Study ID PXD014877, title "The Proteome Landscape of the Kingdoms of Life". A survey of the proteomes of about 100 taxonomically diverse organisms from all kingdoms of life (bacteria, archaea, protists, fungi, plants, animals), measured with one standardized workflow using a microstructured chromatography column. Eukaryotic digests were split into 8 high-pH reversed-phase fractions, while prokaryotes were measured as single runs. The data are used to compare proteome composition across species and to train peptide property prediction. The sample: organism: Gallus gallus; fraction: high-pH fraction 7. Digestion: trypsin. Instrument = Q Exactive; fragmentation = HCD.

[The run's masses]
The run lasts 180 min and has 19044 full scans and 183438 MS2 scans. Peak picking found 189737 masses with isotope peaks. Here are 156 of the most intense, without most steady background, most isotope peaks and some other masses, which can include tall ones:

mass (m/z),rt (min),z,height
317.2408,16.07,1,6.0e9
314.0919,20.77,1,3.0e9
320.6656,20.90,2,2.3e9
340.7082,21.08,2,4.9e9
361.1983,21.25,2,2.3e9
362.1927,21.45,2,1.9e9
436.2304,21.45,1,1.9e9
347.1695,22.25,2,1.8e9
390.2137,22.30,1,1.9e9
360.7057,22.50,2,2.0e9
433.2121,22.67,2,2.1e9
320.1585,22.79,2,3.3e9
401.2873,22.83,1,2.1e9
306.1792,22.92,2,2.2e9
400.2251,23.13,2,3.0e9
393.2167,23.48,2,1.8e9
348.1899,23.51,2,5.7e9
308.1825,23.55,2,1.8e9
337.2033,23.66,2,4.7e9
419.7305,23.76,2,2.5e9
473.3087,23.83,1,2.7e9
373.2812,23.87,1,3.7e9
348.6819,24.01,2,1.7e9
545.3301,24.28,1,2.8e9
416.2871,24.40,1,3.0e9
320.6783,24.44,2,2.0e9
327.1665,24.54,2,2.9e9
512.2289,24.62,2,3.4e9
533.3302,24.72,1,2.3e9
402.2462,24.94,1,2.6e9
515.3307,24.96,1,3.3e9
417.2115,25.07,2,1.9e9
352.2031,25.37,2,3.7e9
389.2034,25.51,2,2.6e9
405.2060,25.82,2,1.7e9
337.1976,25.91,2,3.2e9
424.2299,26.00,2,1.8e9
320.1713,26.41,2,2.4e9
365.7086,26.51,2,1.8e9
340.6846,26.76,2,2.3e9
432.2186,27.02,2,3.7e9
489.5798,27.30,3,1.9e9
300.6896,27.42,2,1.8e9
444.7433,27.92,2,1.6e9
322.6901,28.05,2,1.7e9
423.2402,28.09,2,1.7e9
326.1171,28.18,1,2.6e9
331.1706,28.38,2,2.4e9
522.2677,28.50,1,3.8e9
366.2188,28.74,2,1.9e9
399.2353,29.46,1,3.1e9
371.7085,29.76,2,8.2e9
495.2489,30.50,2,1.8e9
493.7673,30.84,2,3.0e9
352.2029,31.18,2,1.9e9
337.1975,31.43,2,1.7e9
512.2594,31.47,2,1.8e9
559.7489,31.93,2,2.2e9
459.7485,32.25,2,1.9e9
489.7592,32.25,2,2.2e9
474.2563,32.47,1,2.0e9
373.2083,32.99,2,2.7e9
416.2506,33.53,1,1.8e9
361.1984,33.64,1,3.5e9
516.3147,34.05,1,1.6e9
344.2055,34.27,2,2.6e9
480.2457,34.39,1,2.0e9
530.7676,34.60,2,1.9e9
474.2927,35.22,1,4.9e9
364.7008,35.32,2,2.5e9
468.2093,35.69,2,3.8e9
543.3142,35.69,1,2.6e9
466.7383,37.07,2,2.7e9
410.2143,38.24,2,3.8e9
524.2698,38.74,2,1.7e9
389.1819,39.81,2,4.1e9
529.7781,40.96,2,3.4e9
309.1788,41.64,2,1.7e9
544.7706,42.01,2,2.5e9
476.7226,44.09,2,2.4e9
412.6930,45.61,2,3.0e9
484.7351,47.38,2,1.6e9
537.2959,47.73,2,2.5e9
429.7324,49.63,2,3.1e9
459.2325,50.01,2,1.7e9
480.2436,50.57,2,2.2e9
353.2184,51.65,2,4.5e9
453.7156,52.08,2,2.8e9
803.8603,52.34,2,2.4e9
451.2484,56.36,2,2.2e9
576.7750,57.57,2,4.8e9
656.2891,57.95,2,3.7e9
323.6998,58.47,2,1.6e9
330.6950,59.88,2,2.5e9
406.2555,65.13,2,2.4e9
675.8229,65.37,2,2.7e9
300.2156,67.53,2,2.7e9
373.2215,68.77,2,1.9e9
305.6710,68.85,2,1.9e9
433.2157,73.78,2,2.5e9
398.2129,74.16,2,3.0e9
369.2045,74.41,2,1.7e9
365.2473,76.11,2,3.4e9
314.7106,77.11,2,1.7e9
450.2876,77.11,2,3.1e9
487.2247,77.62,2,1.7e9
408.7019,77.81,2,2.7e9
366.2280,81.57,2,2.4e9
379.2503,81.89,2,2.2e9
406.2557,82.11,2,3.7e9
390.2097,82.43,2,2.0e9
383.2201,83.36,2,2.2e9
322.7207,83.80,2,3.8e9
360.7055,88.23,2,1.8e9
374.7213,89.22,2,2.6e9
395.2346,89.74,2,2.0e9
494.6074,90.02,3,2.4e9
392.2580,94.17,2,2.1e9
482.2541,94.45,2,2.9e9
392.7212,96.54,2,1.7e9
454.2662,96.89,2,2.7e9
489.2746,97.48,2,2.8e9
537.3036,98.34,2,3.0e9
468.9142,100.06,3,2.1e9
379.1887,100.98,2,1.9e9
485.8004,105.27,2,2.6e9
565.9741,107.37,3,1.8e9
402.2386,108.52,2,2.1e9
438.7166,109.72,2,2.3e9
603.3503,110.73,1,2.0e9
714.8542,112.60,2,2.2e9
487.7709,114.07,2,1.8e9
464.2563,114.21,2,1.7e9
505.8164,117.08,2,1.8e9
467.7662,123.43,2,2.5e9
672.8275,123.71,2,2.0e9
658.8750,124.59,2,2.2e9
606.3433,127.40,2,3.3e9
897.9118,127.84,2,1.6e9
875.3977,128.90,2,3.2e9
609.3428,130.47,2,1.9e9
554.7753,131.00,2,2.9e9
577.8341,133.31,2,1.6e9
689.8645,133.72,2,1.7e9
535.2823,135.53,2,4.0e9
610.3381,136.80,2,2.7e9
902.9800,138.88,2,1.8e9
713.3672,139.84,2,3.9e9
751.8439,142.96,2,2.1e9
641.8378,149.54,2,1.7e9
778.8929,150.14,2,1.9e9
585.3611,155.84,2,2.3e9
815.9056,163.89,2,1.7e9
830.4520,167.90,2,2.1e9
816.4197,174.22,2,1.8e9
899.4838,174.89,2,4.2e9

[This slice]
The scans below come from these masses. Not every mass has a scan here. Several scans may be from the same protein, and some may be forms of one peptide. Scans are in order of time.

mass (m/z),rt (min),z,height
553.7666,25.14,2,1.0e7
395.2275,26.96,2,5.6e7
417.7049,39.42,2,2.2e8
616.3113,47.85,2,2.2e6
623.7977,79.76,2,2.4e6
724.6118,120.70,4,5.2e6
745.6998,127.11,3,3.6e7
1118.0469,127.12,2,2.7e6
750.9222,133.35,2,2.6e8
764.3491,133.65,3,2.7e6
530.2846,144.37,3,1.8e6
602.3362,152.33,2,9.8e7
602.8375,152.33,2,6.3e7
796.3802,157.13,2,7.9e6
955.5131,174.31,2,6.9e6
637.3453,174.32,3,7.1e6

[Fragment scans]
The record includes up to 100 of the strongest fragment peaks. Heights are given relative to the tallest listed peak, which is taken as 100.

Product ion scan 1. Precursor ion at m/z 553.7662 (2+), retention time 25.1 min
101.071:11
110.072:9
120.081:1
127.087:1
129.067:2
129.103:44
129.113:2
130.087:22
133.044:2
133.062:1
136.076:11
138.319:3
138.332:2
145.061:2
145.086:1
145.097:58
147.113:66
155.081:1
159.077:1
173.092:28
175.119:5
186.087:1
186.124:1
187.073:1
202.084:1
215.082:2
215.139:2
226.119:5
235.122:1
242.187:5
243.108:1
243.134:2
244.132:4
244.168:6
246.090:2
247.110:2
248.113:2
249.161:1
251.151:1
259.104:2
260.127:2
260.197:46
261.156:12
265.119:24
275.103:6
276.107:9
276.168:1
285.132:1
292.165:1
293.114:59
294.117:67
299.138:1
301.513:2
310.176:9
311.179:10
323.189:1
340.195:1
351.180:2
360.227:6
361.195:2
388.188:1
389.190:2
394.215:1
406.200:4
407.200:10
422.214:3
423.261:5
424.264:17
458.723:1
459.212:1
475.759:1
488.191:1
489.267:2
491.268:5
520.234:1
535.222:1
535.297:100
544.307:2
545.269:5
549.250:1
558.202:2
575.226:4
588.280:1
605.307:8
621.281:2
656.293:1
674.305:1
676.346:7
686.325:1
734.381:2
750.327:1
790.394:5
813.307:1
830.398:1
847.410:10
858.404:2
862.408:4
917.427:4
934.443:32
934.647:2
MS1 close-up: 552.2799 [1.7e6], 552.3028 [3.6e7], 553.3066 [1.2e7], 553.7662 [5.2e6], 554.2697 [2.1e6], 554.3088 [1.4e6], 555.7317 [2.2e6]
Labelled peaks:
y1 +K 147.113
y2 +N 261.156
y3 +V 360.227
y4 +M 491.268
y5 +N 605.307
y6 +A 676.346
y7 +N 790.394
y8 +G 847.410
y9 +S 934.443
b2 +TA 173.092
b3 +S 260.127
y1-H2O 129.103
y1-NH3 130.087
y2-NH3 244.132
y5-NH3 588.280
y9-H2O^2+ 458.723
y9-NH3^2+ 459.212
b2-H2O 155.081
b4-H2O 299.138
a2 145.097
int. GNA 243.108
int. SGN 259.104
Proposed sequence: TASGNANMVNK (confidence 0.99)

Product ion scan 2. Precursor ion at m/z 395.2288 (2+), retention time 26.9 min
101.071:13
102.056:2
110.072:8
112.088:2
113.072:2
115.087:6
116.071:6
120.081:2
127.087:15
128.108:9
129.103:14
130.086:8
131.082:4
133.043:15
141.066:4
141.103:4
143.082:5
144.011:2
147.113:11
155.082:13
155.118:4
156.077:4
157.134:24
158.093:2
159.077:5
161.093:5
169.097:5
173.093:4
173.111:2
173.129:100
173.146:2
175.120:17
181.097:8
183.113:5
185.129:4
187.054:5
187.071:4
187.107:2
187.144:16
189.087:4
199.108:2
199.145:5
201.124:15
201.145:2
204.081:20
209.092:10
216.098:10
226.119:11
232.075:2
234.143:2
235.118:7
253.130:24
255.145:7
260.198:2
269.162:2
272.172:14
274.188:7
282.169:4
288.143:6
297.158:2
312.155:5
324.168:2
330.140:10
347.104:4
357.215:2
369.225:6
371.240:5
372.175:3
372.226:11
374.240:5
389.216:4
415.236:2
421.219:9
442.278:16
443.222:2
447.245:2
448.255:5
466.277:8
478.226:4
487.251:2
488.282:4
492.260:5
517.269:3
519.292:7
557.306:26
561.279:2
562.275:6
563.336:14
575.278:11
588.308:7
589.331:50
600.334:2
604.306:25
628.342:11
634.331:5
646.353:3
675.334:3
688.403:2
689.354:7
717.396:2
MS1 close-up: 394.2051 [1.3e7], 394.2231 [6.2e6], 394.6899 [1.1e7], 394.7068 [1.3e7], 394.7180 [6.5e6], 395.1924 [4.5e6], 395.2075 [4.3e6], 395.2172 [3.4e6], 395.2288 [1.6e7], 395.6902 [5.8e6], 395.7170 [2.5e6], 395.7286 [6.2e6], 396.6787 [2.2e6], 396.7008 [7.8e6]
Labelled peaks:
y1 +R 175.120
y2 +P 272.172
y3 +P 369.225
y4 +P 466.277
y5 +P 563.336
y5^2+ 282.169
b2 +QP 226.119
y1-NH3 158.093
y2-NH3 255.145
b2-NH3 209.092
a1 101.071
imm R-NH3 112.088
Proposed sequence: QPPPPPR selected as M+1 (confidence 0.45); or AGPPPPPR selected as M+1 (confidence 0.25)

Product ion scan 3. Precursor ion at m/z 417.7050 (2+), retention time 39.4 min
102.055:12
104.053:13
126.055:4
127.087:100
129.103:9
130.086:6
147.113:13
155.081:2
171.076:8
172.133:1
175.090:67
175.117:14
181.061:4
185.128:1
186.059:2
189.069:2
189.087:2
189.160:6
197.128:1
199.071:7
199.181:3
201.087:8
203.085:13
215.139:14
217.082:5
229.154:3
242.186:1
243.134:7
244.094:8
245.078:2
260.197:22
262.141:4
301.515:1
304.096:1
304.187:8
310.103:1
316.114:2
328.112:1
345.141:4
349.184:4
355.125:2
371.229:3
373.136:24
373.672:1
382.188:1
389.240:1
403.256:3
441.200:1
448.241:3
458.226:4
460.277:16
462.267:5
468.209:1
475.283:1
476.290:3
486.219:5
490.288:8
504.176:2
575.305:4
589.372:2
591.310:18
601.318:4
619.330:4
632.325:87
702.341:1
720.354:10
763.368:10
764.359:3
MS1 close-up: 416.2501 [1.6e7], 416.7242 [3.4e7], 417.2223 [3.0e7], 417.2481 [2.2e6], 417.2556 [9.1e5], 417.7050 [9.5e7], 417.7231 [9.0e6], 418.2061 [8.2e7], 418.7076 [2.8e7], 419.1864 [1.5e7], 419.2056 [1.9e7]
Labelled peaks:
y1 +K 147.113
y2 +I 260.197
y3 +E 389.240
y4 +A 460.277
y5 +D 575.305
y6 +G 632.325
y7 +M 763.368
y7^2+ 382.188
b2 +AM 203.085
y1-H2O 129.103
y1-NH3 130.086
y2-H2O 242.186
y3-H2O 371.229
y7-NH3^2+ 373.672
a2 175.090
int. MG 189.069
int. AE 201.087
int. EI-CO 215.139
int. EI 243.134
int. GDA 244.094
int. MGD 304.096
int. DAE 316.114
int. GDAE 373.136
imm E 102.055
imm M 104.053
Proposed sequence: AMGDAEIK (confidence 0.98)

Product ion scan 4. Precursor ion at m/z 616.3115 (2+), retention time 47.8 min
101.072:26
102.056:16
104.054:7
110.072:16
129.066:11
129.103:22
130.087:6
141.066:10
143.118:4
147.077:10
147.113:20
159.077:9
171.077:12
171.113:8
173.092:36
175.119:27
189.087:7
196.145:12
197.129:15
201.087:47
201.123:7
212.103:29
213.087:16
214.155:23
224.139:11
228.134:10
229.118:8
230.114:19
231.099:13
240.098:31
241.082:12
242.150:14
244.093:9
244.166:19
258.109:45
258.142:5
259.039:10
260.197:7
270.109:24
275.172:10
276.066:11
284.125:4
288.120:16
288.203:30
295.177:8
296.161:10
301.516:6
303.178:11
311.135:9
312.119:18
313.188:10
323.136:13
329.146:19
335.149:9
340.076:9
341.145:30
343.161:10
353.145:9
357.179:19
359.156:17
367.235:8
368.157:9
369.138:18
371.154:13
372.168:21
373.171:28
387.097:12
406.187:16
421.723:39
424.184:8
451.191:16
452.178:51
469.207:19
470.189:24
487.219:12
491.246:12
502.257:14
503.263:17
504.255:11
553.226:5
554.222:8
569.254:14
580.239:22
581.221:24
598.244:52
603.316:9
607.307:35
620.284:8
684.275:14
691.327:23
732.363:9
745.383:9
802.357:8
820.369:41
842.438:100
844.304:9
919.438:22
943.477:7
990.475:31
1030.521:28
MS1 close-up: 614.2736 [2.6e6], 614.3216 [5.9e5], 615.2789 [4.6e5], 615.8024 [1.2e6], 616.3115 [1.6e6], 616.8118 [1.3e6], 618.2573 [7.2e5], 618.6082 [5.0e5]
Labelled peaks:
y1 +K 147.113
y2 +Q 275.172
y4 +SE 491.246
y5 +E 620.284
y6 +A 691.327
y7 +E 820.369
y8 +V 919.438
y9 +A 990.475
b2 +QL 242.150
b3 +A 313.188
y1-H2O 129.103
y1-NH3 130.087
y7-H2O 802.357
b2-H2O 224.139
b3-H2O 295.177
b3-NH3 296.161
a1 101.072
a2 214.155
precursor-H2O^2+ 607.307
imm E 102.056
Proposed sequence: QLAVEAESEQK (confidence 0.99)

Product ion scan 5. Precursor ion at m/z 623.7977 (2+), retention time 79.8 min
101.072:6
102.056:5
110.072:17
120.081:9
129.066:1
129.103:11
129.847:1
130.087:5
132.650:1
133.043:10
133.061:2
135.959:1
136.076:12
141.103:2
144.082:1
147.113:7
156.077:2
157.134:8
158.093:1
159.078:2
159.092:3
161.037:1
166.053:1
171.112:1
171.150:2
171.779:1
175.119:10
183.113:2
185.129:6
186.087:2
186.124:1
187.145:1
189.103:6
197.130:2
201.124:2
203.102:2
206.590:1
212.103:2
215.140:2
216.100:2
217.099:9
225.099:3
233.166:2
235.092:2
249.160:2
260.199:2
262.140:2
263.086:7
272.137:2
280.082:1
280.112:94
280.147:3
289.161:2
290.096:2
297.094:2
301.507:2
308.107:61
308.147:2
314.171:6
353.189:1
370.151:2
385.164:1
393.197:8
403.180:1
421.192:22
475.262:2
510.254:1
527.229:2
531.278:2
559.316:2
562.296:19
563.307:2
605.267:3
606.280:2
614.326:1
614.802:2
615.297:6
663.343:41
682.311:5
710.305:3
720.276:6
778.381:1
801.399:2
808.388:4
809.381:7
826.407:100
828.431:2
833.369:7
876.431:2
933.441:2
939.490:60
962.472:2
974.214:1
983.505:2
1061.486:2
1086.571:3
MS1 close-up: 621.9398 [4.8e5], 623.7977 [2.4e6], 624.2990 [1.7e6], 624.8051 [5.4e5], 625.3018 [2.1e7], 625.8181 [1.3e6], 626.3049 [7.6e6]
Labelled peaks:
y1 +R 175.119
y2 +N 289.161
y4 +SV 475.262
y5 +S 562.296
y6 +T 663.343
y7 +Y 826.407
y8 +I 939.490
b2 +C[Carbamidomethyl]F 308.107
b3 +I 421.192
y1-NH3 158.093
y2-NH3 272.137
y7-NH3 809.381
b2-H2O 290.096
b3-H2O 403.180
a1 133.043
a2 280.112
a3 393.197
imm F 120.081
imm Y 136.076
Proposed sequence: C[Carbamidomethyl]FIYTSSVNR (confidence 0.99)

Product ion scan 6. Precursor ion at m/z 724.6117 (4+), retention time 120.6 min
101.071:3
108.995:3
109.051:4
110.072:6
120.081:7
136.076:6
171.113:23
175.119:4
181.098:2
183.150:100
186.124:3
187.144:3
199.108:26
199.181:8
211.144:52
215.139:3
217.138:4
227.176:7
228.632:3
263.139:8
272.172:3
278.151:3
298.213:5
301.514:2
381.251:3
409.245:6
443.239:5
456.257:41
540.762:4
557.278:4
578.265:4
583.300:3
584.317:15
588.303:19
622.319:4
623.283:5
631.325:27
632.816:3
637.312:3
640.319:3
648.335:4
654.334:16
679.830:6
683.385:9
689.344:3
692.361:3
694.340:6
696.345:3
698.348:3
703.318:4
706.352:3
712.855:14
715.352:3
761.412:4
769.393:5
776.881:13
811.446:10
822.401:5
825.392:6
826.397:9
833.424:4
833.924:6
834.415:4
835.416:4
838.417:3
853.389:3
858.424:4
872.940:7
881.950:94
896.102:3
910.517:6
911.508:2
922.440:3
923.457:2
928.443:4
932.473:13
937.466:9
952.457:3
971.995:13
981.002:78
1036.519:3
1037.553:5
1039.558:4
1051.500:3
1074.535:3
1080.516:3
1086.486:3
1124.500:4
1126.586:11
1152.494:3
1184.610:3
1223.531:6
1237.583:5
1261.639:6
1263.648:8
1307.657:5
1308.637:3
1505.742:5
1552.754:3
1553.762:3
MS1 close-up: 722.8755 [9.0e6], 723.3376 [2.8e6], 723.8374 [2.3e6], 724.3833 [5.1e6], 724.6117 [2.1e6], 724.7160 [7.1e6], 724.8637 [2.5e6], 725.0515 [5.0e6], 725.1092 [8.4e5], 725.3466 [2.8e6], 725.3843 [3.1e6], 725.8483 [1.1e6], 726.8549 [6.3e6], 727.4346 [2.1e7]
Labelled peaks:
y1 +R 175.119
y4 +PNG 443.239
y5 +N 557.278
y6 +H 694.340
y7 +Q 822.401
y9 +TI 1036.519
y11 +PQ 1261.639
y11^2+ 631.325
y12^2+ +Y 712.855
y13^2+ +I 769.393
y14^2+ +E 833.924
y18^2+ 1051.500
y24^4+ 696.345
b2 +LP 211.144
b12^2+ 679.830
y11-H2O^2+ 622.319
y14-NH3^2+ 825.392
a2 183.150
int. PLAV 381.251
imm Q 101.071
imm H 110.072
imm Y 136.076
Proposed sequence: LPLAVK[Carbamidomethyl]DMGSC[Carbamidomethyl]EIYPQTIQHNPNGR (confidence 0.55); or [Carbamidomethyl]-LPLAVKDMGSC[Carbamidomethyl]EIYPQTIQHNPNGR (confidence 0.10)

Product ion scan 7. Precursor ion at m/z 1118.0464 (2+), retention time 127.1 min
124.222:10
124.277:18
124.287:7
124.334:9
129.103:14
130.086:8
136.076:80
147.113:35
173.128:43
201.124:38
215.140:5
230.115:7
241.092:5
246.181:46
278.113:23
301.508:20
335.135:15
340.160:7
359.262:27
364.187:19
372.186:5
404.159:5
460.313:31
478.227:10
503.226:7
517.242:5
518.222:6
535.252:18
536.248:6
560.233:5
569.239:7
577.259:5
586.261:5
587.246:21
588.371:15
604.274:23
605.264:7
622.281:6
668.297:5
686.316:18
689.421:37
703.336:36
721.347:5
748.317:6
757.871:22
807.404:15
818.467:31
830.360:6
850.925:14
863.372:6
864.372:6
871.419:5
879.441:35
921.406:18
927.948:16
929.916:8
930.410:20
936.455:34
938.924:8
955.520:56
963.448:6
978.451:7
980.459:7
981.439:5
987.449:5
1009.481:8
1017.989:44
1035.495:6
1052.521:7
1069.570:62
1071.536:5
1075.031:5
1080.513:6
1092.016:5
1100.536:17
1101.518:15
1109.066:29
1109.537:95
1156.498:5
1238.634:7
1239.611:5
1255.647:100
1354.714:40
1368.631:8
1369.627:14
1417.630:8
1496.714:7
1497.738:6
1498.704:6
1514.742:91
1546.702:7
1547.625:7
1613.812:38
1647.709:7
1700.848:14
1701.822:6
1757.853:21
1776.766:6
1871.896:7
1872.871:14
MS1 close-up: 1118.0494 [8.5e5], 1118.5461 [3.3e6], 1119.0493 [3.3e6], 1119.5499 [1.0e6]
Labelled peaks:
y1 +K 147.113
y2 +V 246.181
y3 +L 359.262
y4 +T 460.313
y5 +Q 588.371
y6 +T 689.421
y7 +E 818.467
y8 +H 955.520
y9 +N 1069.570
y10 +W 1255.647
y11 +V 1354.714
y12 +C[Carbamidomethyl] 1514.742
y12^2+ 757.871
y13 +V 1613.812
y13^2+ 807.404
y14 +S 1700.848
y14^2+ 850.925
y15 +G 1757.853
y15^2+ 879.441
y16 +N 1871.896
y16^2+ 936.455
y17^2+ +Y 1017.989
b2 +SL 201.124
b3 +Y 364.187
b4 +N 478.227
b5 +G 535.252
b6 +S 622.281
b7 +V 721.347
b9 +C[Carbamidomethyl]V 980.459
b12 +WNH 1417.630
b13 +E 1546.702
b14 +T 1647.709
b16^2+ +QT 938.924
y1-H2O 129.103
y1-NH3 130.086
y9-NH3 1052.521
y10-NH3 1238.634
y12-H2O 1496.714
y12-NH3 1497.738
y16-NH3^2+ 927.948
y17-NH3^2+ 1009.481
b5-H2O 517.242
b5-NH3 518.222
b6-H2O 604.274
b6-NH3 605.264
b7-H2O 703.336
b8-H2O 863.372
b8-NH3 864.372
b16-H2O^2+ 929.916
b16-NH3^2+ 930.410
a2 173.128
precursor-NH3^2+ 1109.537
int. TL 215.140
int. TQ 230.115
int. YN 278.113
int. YNG 335.135
int. GSVC[Carbamidomethyl] 404.159
int. C[Carbamidomethyl]VWN 560.233
imm Y 136.076
Proposed sequence: SLYNGSVC[Carbamidomethyl]VWNHETQTLVK (confidence 0.99)

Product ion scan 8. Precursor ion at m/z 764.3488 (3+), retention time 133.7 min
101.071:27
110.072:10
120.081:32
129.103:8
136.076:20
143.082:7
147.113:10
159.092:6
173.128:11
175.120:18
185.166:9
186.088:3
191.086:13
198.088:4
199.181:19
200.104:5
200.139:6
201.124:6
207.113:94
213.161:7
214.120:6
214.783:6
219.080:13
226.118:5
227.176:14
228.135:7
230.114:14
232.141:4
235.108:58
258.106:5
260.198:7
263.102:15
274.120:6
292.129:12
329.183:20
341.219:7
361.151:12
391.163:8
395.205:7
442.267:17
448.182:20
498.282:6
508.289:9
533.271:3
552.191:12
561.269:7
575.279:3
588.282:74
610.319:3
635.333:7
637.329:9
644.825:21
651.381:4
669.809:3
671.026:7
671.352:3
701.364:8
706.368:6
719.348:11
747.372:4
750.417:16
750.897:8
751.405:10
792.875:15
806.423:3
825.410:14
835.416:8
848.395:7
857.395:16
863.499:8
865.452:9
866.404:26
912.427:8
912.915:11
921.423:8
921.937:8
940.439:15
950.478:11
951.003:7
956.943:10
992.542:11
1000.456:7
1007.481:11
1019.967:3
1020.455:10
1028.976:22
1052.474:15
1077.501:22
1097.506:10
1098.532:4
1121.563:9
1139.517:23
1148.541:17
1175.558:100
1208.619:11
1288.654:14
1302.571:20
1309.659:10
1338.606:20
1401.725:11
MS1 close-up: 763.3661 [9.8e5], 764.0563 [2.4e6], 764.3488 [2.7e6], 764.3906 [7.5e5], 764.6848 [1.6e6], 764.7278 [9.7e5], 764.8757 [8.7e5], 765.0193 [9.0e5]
Labelled peaks:
y1 +R 175.120
y7 825.410
y8 +D 940.439
y9 +H 1077.501
y10 +A 1148.541
y11 +W[Trp->Kynurenin] 1338.606
y11^2+ 669.809
y12^2+ +V 719.348
y13^2+ +F 792.875
y14^2+ +E 857.395
y15^2+ +Q 921.423
y16^2+ +A 956.943
y17^2+ +S 1000.456
y18^2+ +G 1028.976
b2 +SF 235.108
b3 +G 292.129
y14-H2O^2+ 848.395
y15-H2O^2+ 912.427
y15-NH3^2+ 912.915
y18-H2O^2+ 1019.967
y18-NH3^2+ 1020.455
b3-H2O 274.120
b4-H2O 361.151
a2 207.113
imm Q 101.071
imm H 110.072
imm F 120.081
imm Y 136.076
imm W 159.092
Proposed sequence: SFGSAQEFVW[Trp->Kynurenin]AHDSSEYAIR (confidence 0.90)

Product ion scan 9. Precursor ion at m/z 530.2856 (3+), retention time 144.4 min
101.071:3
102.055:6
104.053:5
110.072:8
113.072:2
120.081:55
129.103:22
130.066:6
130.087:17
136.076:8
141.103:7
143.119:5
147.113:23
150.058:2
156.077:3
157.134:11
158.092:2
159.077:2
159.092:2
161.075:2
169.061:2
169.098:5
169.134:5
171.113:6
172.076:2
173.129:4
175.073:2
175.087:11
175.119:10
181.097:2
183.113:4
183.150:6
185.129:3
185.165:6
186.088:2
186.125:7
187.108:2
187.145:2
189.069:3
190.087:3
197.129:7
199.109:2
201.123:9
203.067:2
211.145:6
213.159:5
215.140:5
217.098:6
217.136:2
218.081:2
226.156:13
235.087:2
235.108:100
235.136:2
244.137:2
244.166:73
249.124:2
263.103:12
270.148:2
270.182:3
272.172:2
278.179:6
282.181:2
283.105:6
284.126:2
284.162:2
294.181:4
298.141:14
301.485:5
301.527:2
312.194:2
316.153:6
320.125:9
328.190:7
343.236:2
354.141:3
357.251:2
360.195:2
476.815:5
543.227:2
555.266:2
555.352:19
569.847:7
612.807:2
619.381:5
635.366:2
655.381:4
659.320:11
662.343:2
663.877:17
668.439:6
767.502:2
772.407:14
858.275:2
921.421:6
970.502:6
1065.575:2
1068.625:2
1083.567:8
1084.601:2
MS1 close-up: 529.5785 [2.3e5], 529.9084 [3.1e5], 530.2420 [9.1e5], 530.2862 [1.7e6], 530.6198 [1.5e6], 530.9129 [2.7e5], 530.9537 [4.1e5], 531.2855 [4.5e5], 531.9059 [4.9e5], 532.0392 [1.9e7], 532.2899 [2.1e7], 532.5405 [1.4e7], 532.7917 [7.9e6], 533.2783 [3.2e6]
Labelled peaks:
y1 +K 147.113
y2 +P 244.166
y3 +I 357.251
y5 +PT 555.352
y5^2+ 278.179
y6 +L 668.439
y7 +V 767.502
y8^2+ +K[Carbamidomethyl] 476.815
y10^2+ +AD 569.847
y11^2+ +M 635.366
y12^2+ +G 663.877
b2 +DF 263.103
b3 +G 320.125
b8 921.421
y1-H2O 129.103
y1-NH3 130.087
y2-H2O 226.156
a2 235.108
int. GM-CO 161.075
int. PT-CO 171.113
int. PT-H2O 181.097
int. LP-CO 183.150
int. VL-CO 185.165
int. TI-CO 187.145
int. GM 189.069
int. TI-H2O 197.129
int. PT 199.109
int. LP 211.145
int. VL 213.159
int. TI 215.140
int. LPT-H2O 294.181
int. LPT 312.194
imm M 104.053
imm F 120.081
Proposed sequence: DFGMADK[Carbamidomethyl]VLPTIPK (confidence 0.75)

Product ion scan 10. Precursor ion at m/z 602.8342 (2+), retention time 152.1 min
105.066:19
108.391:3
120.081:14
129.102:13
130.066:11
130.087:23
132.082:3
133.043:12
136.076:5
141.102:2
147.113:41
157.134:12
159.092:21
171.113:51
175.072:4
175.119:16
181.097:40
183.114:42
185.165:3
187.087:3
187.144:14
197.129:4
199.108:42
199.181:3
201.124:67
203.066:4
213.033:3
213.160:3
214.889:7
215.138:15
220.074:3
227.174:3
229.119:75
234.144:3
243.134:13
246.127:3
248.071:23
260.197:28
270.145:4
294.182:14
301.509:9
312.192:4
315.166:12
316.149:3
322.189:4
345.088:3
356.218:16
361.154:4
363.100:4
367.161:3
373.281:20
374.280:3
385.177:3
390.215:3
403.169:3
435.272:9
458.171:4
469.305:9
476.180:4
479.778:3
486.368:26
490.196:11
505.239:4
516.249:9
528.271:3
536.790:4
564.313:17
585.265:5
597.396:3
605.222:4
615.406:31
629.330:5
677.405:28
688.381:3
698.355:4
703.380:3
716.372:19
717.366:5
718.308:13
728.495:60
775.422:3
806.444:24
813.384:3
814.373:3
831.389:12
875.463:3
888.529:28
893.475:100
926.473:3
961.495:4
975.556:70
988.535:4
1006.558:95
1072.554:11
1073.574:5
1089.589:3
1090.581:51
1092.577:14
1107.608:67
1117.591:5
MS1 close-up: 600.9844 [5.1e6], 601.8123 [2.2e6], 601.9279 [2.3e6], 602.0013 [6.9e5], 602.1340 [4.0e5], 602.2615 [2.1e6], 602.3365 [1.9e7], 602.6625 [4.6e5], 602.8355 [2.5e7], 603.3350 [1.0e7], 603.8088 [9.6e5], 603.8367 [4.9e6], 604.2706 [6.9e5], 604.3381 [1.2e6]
Labelled peaks:
y1 +K 147.113
y2 +I 260.197
y3 +L 373.281
y4 +L 486.368
y5 +E 615.406
y6 +L 728.495
y7 +C[Carbamidomethyl] 888.529
y8 +S 975.556
y9 +D 1090.581
b2 +LD 229.119
b3 +S 316.149
b4 +C[Carbamidomethyl] 476.180
b6 +LE 718.308
b7 +L 831.389
y1-H2O 129.102
y1-NH3 130.087
y5-H2O 597.396
y9-H2O^2+ 536.790
b4-H2O 458.171
b7-H2O 813.384
b8-H2O 926.473
a2 201.124
int. DSC[Carbamidomethyl]-H2O 345.088
int. LEL 356.218
int. SC[Carbamidomethyl]L 361.154
int. DSC[Carbamidomethyl] 363.100
int. LELL 469.305
int. SC[Carbamidomethyl]LE 490.196
int. C[Carbamidomethyl]LEL 516.249
imm C(cam) 133.043
Proposed sequence: LDSC[Carbamidomethyl]LELLIK selected as M+1 (confidence 0.90)

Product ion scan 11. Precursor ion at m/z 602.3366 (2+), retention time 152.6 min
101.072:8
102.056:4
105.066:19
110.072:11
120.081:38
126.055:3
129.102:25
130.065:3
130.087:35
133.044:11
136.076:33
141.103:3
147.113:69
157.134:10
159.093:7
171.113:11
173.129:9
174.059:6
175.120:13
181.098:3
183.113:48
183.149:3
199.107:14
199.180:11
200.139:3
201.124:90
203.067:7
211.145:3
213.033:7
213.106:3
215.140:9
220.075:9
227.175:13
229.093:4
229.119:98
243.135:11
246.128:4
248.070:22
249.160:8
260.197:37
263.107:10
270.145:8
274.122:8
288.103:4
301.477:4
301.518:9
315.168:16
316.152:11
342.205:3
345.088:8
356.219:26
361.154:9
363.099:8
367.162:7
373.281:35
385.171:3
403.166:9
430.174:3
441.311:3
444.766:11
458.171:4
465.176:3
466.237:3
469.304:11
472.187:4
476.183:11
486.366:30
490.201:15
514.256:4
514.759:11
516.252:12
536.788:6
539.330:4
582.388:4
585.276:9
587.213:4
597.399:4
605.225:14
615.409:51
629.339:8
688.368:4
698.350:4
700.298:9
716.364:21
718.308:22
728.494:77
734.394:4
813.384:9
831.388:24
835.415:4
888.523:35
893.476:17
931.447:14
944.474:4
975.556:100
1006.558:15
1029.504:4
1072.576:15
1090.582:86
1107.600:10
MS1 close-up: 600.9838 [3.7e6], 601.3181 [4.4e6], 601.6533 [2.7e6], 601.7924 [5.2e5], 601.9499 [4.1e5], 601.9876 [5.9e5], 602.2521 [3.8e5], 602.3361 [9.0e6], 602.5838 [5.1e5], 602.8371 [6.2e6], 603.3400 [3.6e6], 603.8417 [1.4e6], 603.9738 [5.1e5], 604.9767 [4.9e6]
Labelled peaks:
y1 +K 147.113
y2 +I 260.197
y3 +L 373.281
y4 +L 486.366
y5 +E 615.409
y6 +L 728.494
y7 +C[Carbamidomethyl] 888.523
y7^2+ 444.766
y8 +S 975.556
y9 +D 1090.582
b2 +LD 229.119
b3 +S 316.152
b4 +C[Carbamidomethyl] 476.183
b6 +LE 718.308
b7 +L 831.388
b8 +L 944.474
y1-H2O 129.102
y1-NH3 130.087
y5-H2O 597.399
y9-H2O 1072.576
y9-H2O^2+ 536.788
b4-H2O 458.171
b6-H2O 700.298
b7-H2O 813.384
a2 201.124
int. LL-CO 199.180
int. DS 203.067
int. LE-CO 215.140
int. SC[Carbamidomethyl]-CO 220.075
int. LL 227.175
int. LE 243.135
int. C[Carbamidomethyl]L-CO 246.128
int. SC[Carbamidomethyl] 248.070
int. C[Carbamidomethyl]L 274.122
int. DSC[Carbamidomethyl]-H2O 345.088
int. LEL 356.219
int. SC[Carbamidomethyl]L 361.154
int. DSC[Carbamidomethyl] 363.099
int. C[Carbamidomethyl]LE 403.166
int. LELL 469.304
int. SC[Carbamidomethyl]LE 490.201
int. C[Carbamidomethyl]LEL 516.252
imm E 102.056
imm C(cam) 133.044
Proposed sequence: LDSC[Carbamidomethyl]LELLIK (confidence 0.99)

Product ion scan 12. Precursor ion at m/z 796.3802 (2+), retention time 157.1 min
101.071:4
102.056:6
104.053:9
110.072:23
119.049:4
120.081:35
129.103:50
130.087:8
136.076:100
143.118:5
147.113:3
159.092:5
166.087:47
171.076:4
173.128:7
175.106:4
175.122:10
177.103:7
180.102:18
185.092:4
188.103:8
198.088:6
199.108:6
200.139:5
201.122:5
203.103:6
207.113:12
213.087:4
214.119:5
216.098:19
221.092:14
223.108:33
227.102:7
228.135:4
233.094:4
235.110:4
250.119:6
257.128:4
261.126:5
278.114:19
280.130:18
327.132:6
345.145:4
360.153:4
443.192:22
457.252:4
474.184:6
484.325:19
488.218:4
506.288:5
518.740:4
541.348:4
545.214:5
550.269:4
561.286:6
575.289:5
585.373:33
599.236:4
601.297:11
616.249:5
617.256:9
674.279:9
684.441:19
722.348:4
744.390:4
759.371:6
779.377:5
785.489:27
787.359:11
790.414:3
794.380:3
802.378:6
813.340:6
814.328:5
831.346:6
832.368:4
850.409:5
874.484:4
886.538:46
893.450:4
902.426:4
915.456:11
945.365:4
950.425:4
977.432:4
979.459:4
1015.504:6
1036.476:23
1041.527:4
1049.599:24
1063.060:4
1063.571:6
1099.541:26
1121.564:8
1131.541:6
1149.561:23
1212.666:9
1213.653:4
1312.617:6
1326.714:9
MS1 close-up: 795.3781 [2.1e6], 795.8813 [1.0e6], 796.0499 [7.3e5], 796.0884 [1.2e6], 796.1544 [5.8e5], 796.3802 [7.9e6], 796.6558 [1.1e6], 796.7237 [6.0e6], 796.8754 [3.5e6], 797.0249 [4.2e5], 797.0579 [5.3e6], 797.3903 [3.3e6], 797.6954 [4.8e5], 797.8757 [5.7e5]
Labelled peaks:
y1 +F 166.087
y2 +G 223.108
y3 +G 280.130
y4 +Y 443.192
b2 +SF 235.110
b5 +KPD 575.289
b6 +F 722.348
b7 +G 779.377
b8 +A 850.409
b9 +E 979.459
b10 +G 1036.476
b10^2+ 518.740
b11 +I 1149.561
b12 +Y 1312.617
b11-H2O 1131.541
a2 207.113
a11 1121.564
precursor-H2O^2+ 787.359
int. YGG 278.114
int. PDF 360.153
int. PDFGA 488.218
int. PDFGAE 617.256
imm E 102.056
imm F 120.081
imm Y 136.076
Proposed sequence: SFKPDFGAEGIYGGF (confidence 0.90)

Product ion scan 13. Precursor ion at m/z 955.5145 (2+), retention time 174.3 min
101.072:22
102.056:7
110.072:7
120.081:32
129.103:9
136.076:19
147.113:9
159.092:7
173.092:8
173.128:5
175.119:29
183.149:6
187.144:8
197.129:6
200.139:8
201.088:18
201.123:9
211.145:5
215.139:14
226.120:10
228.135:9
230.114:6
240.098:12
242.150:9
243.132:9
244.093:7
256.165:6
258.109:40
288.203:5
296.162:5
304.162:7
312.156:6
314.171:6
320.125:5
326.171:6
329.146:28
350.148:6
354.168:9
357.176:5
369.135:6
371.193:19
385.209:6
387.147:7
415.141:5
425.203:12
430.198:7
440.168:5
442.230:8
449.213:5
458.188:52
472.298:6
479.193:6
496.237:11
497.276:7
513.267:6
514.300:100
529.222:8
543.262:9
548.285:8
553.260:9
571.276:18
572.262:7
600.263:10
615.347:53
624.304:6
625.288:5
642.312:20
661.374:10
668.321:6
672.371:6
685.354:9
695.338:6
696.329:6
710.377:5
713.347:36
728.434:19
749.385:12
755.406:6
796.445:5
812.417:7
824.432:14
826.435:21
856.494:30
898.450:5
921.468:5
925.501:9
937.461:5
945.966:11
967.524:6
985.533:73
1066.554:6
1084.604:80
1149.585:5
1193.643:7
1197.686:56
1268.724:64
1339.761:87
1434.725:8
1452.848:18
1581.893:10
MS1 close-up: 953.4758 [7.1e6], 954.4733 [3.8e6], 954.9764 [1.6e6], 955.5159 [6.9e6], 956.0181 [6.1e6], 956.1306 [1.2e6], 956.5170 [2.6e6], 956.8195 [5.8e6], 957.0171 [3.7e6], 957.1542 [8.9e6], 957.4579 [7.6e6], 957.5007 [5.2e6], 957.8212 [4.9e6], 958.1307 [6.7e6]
Labelled peaks:
y1 +R 175.119
y2 +E 304.162
y4 +PI 514.300
y5 +T 615.347
y6 +L 728.434
y7 +Q 856.494
y8 +E 985.533
y9 +V 1084.604
y10 +L 1197.686
y11 +A 1268.724
y12 +A 1339.761
y13 +I 1452.848
y14 +E 1581.893
b2 +AE 201.088
b3 +Q 329.146
b4 +E 458.188
b5 +I 571.276
b6 +A 642.312
b7 +A 713.347
b8 +L 826.435
b9 +V 925.501
y4-NH3 497.276
y8-H2O 967.524
y12-H2O^2+ 661.374
b5-H2O 553.260
b6-H2O 624.304
b6-NH3 625.288
b7-H2O 695.338
a2 173.092
a4 430.198
a7 685.354
int. PI-CO 183.149
int. LT-CO 187.144
int. LT-H2O 197.129
int. PI 211.145
int. LT 215.139
int. EQ-CO 230.114
int. EQ-H2O 240.098
int. QL 242.150
int. EI 243.132
int. IAA 256.165
int. EQ 258.109
int. EIA-H2O 296.162
int. EIA 314.171
int. VEQ 357.176
int. QEI 371.193
int. EIAA 385.209
int. QEIA 442.230
imm Q 101.072
imm E 102.056
Proposed sequence: AEQEIAALVEQLTPIER (confidence 0.99)

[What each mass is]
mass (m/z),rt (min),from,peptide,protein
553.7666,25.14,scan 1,TASGNANMVNK,COPB2
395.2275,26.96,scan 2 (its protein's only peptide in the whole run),QPPPPPR selected as M+1 (only a guess),"SRCAP (or a close relative), if the peptide is right (rests on one peptide)"
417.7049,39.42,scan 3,AMGDAEIK,COPB2
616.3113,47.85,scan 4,QLAVEAESEQK,COPB2
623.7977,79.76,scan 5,C[Carbamidomethyl]FIYTSSVNR,COPB2
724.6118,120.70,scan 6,LPLAVK[Carbamidomethyl]DMGSC[Carbamidomethyl]EIYPQTIQHNPNGR (uncertain),"COPB2, if the peptide is right"
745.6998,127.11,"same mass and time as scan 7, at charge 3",SLYNGSVC[Carbamidomethyl]VWNHETQTLVK,COPB2
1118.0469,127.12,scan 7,SLYNGSVC[Carbamidomethyl]VWNHETQTLVK,COPB2
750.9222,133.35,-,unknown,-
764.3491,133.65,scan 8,SFGSAQEFVW[Trp->Kynurenin]AHDSSEYAIR,COPB2
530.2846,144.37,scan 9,DFGMADK[Carbamidomethyl]VLPTIPK (uncertain),"COPB2, if the peptide is right"
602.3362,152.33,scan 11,LDSC[Carbamidomethyl]LELLIK,COPB2
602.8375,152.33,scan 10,LDSC[Carbamidomethyl]LELLIK selected as M+1,COPB2
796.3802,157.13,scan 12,SFKPDFGAEGIYGGF,COPB2
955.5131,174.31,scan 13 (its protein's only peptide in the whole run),AEQEIAALVEQLTPIER,SRCAP (rests on one peptide)
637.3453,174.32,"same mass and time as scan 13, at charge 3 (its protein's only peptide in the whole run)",AEQEIAALVEQLTPIER,SRCAP (rests on one peptide)

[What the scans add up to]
- Scans 1, 3, 4, 5, 7, 8, 10, 11 and 12: 8 peptides of Coatomer subunit beta' (COPB2, A0A8V1A960). These scans cover residues 45-63, 341-348, 399-418, 435-449, 545-554, 671-681, 716-726 and 750-759 of its 925 residues. Scans 6 and 9 may belong here too.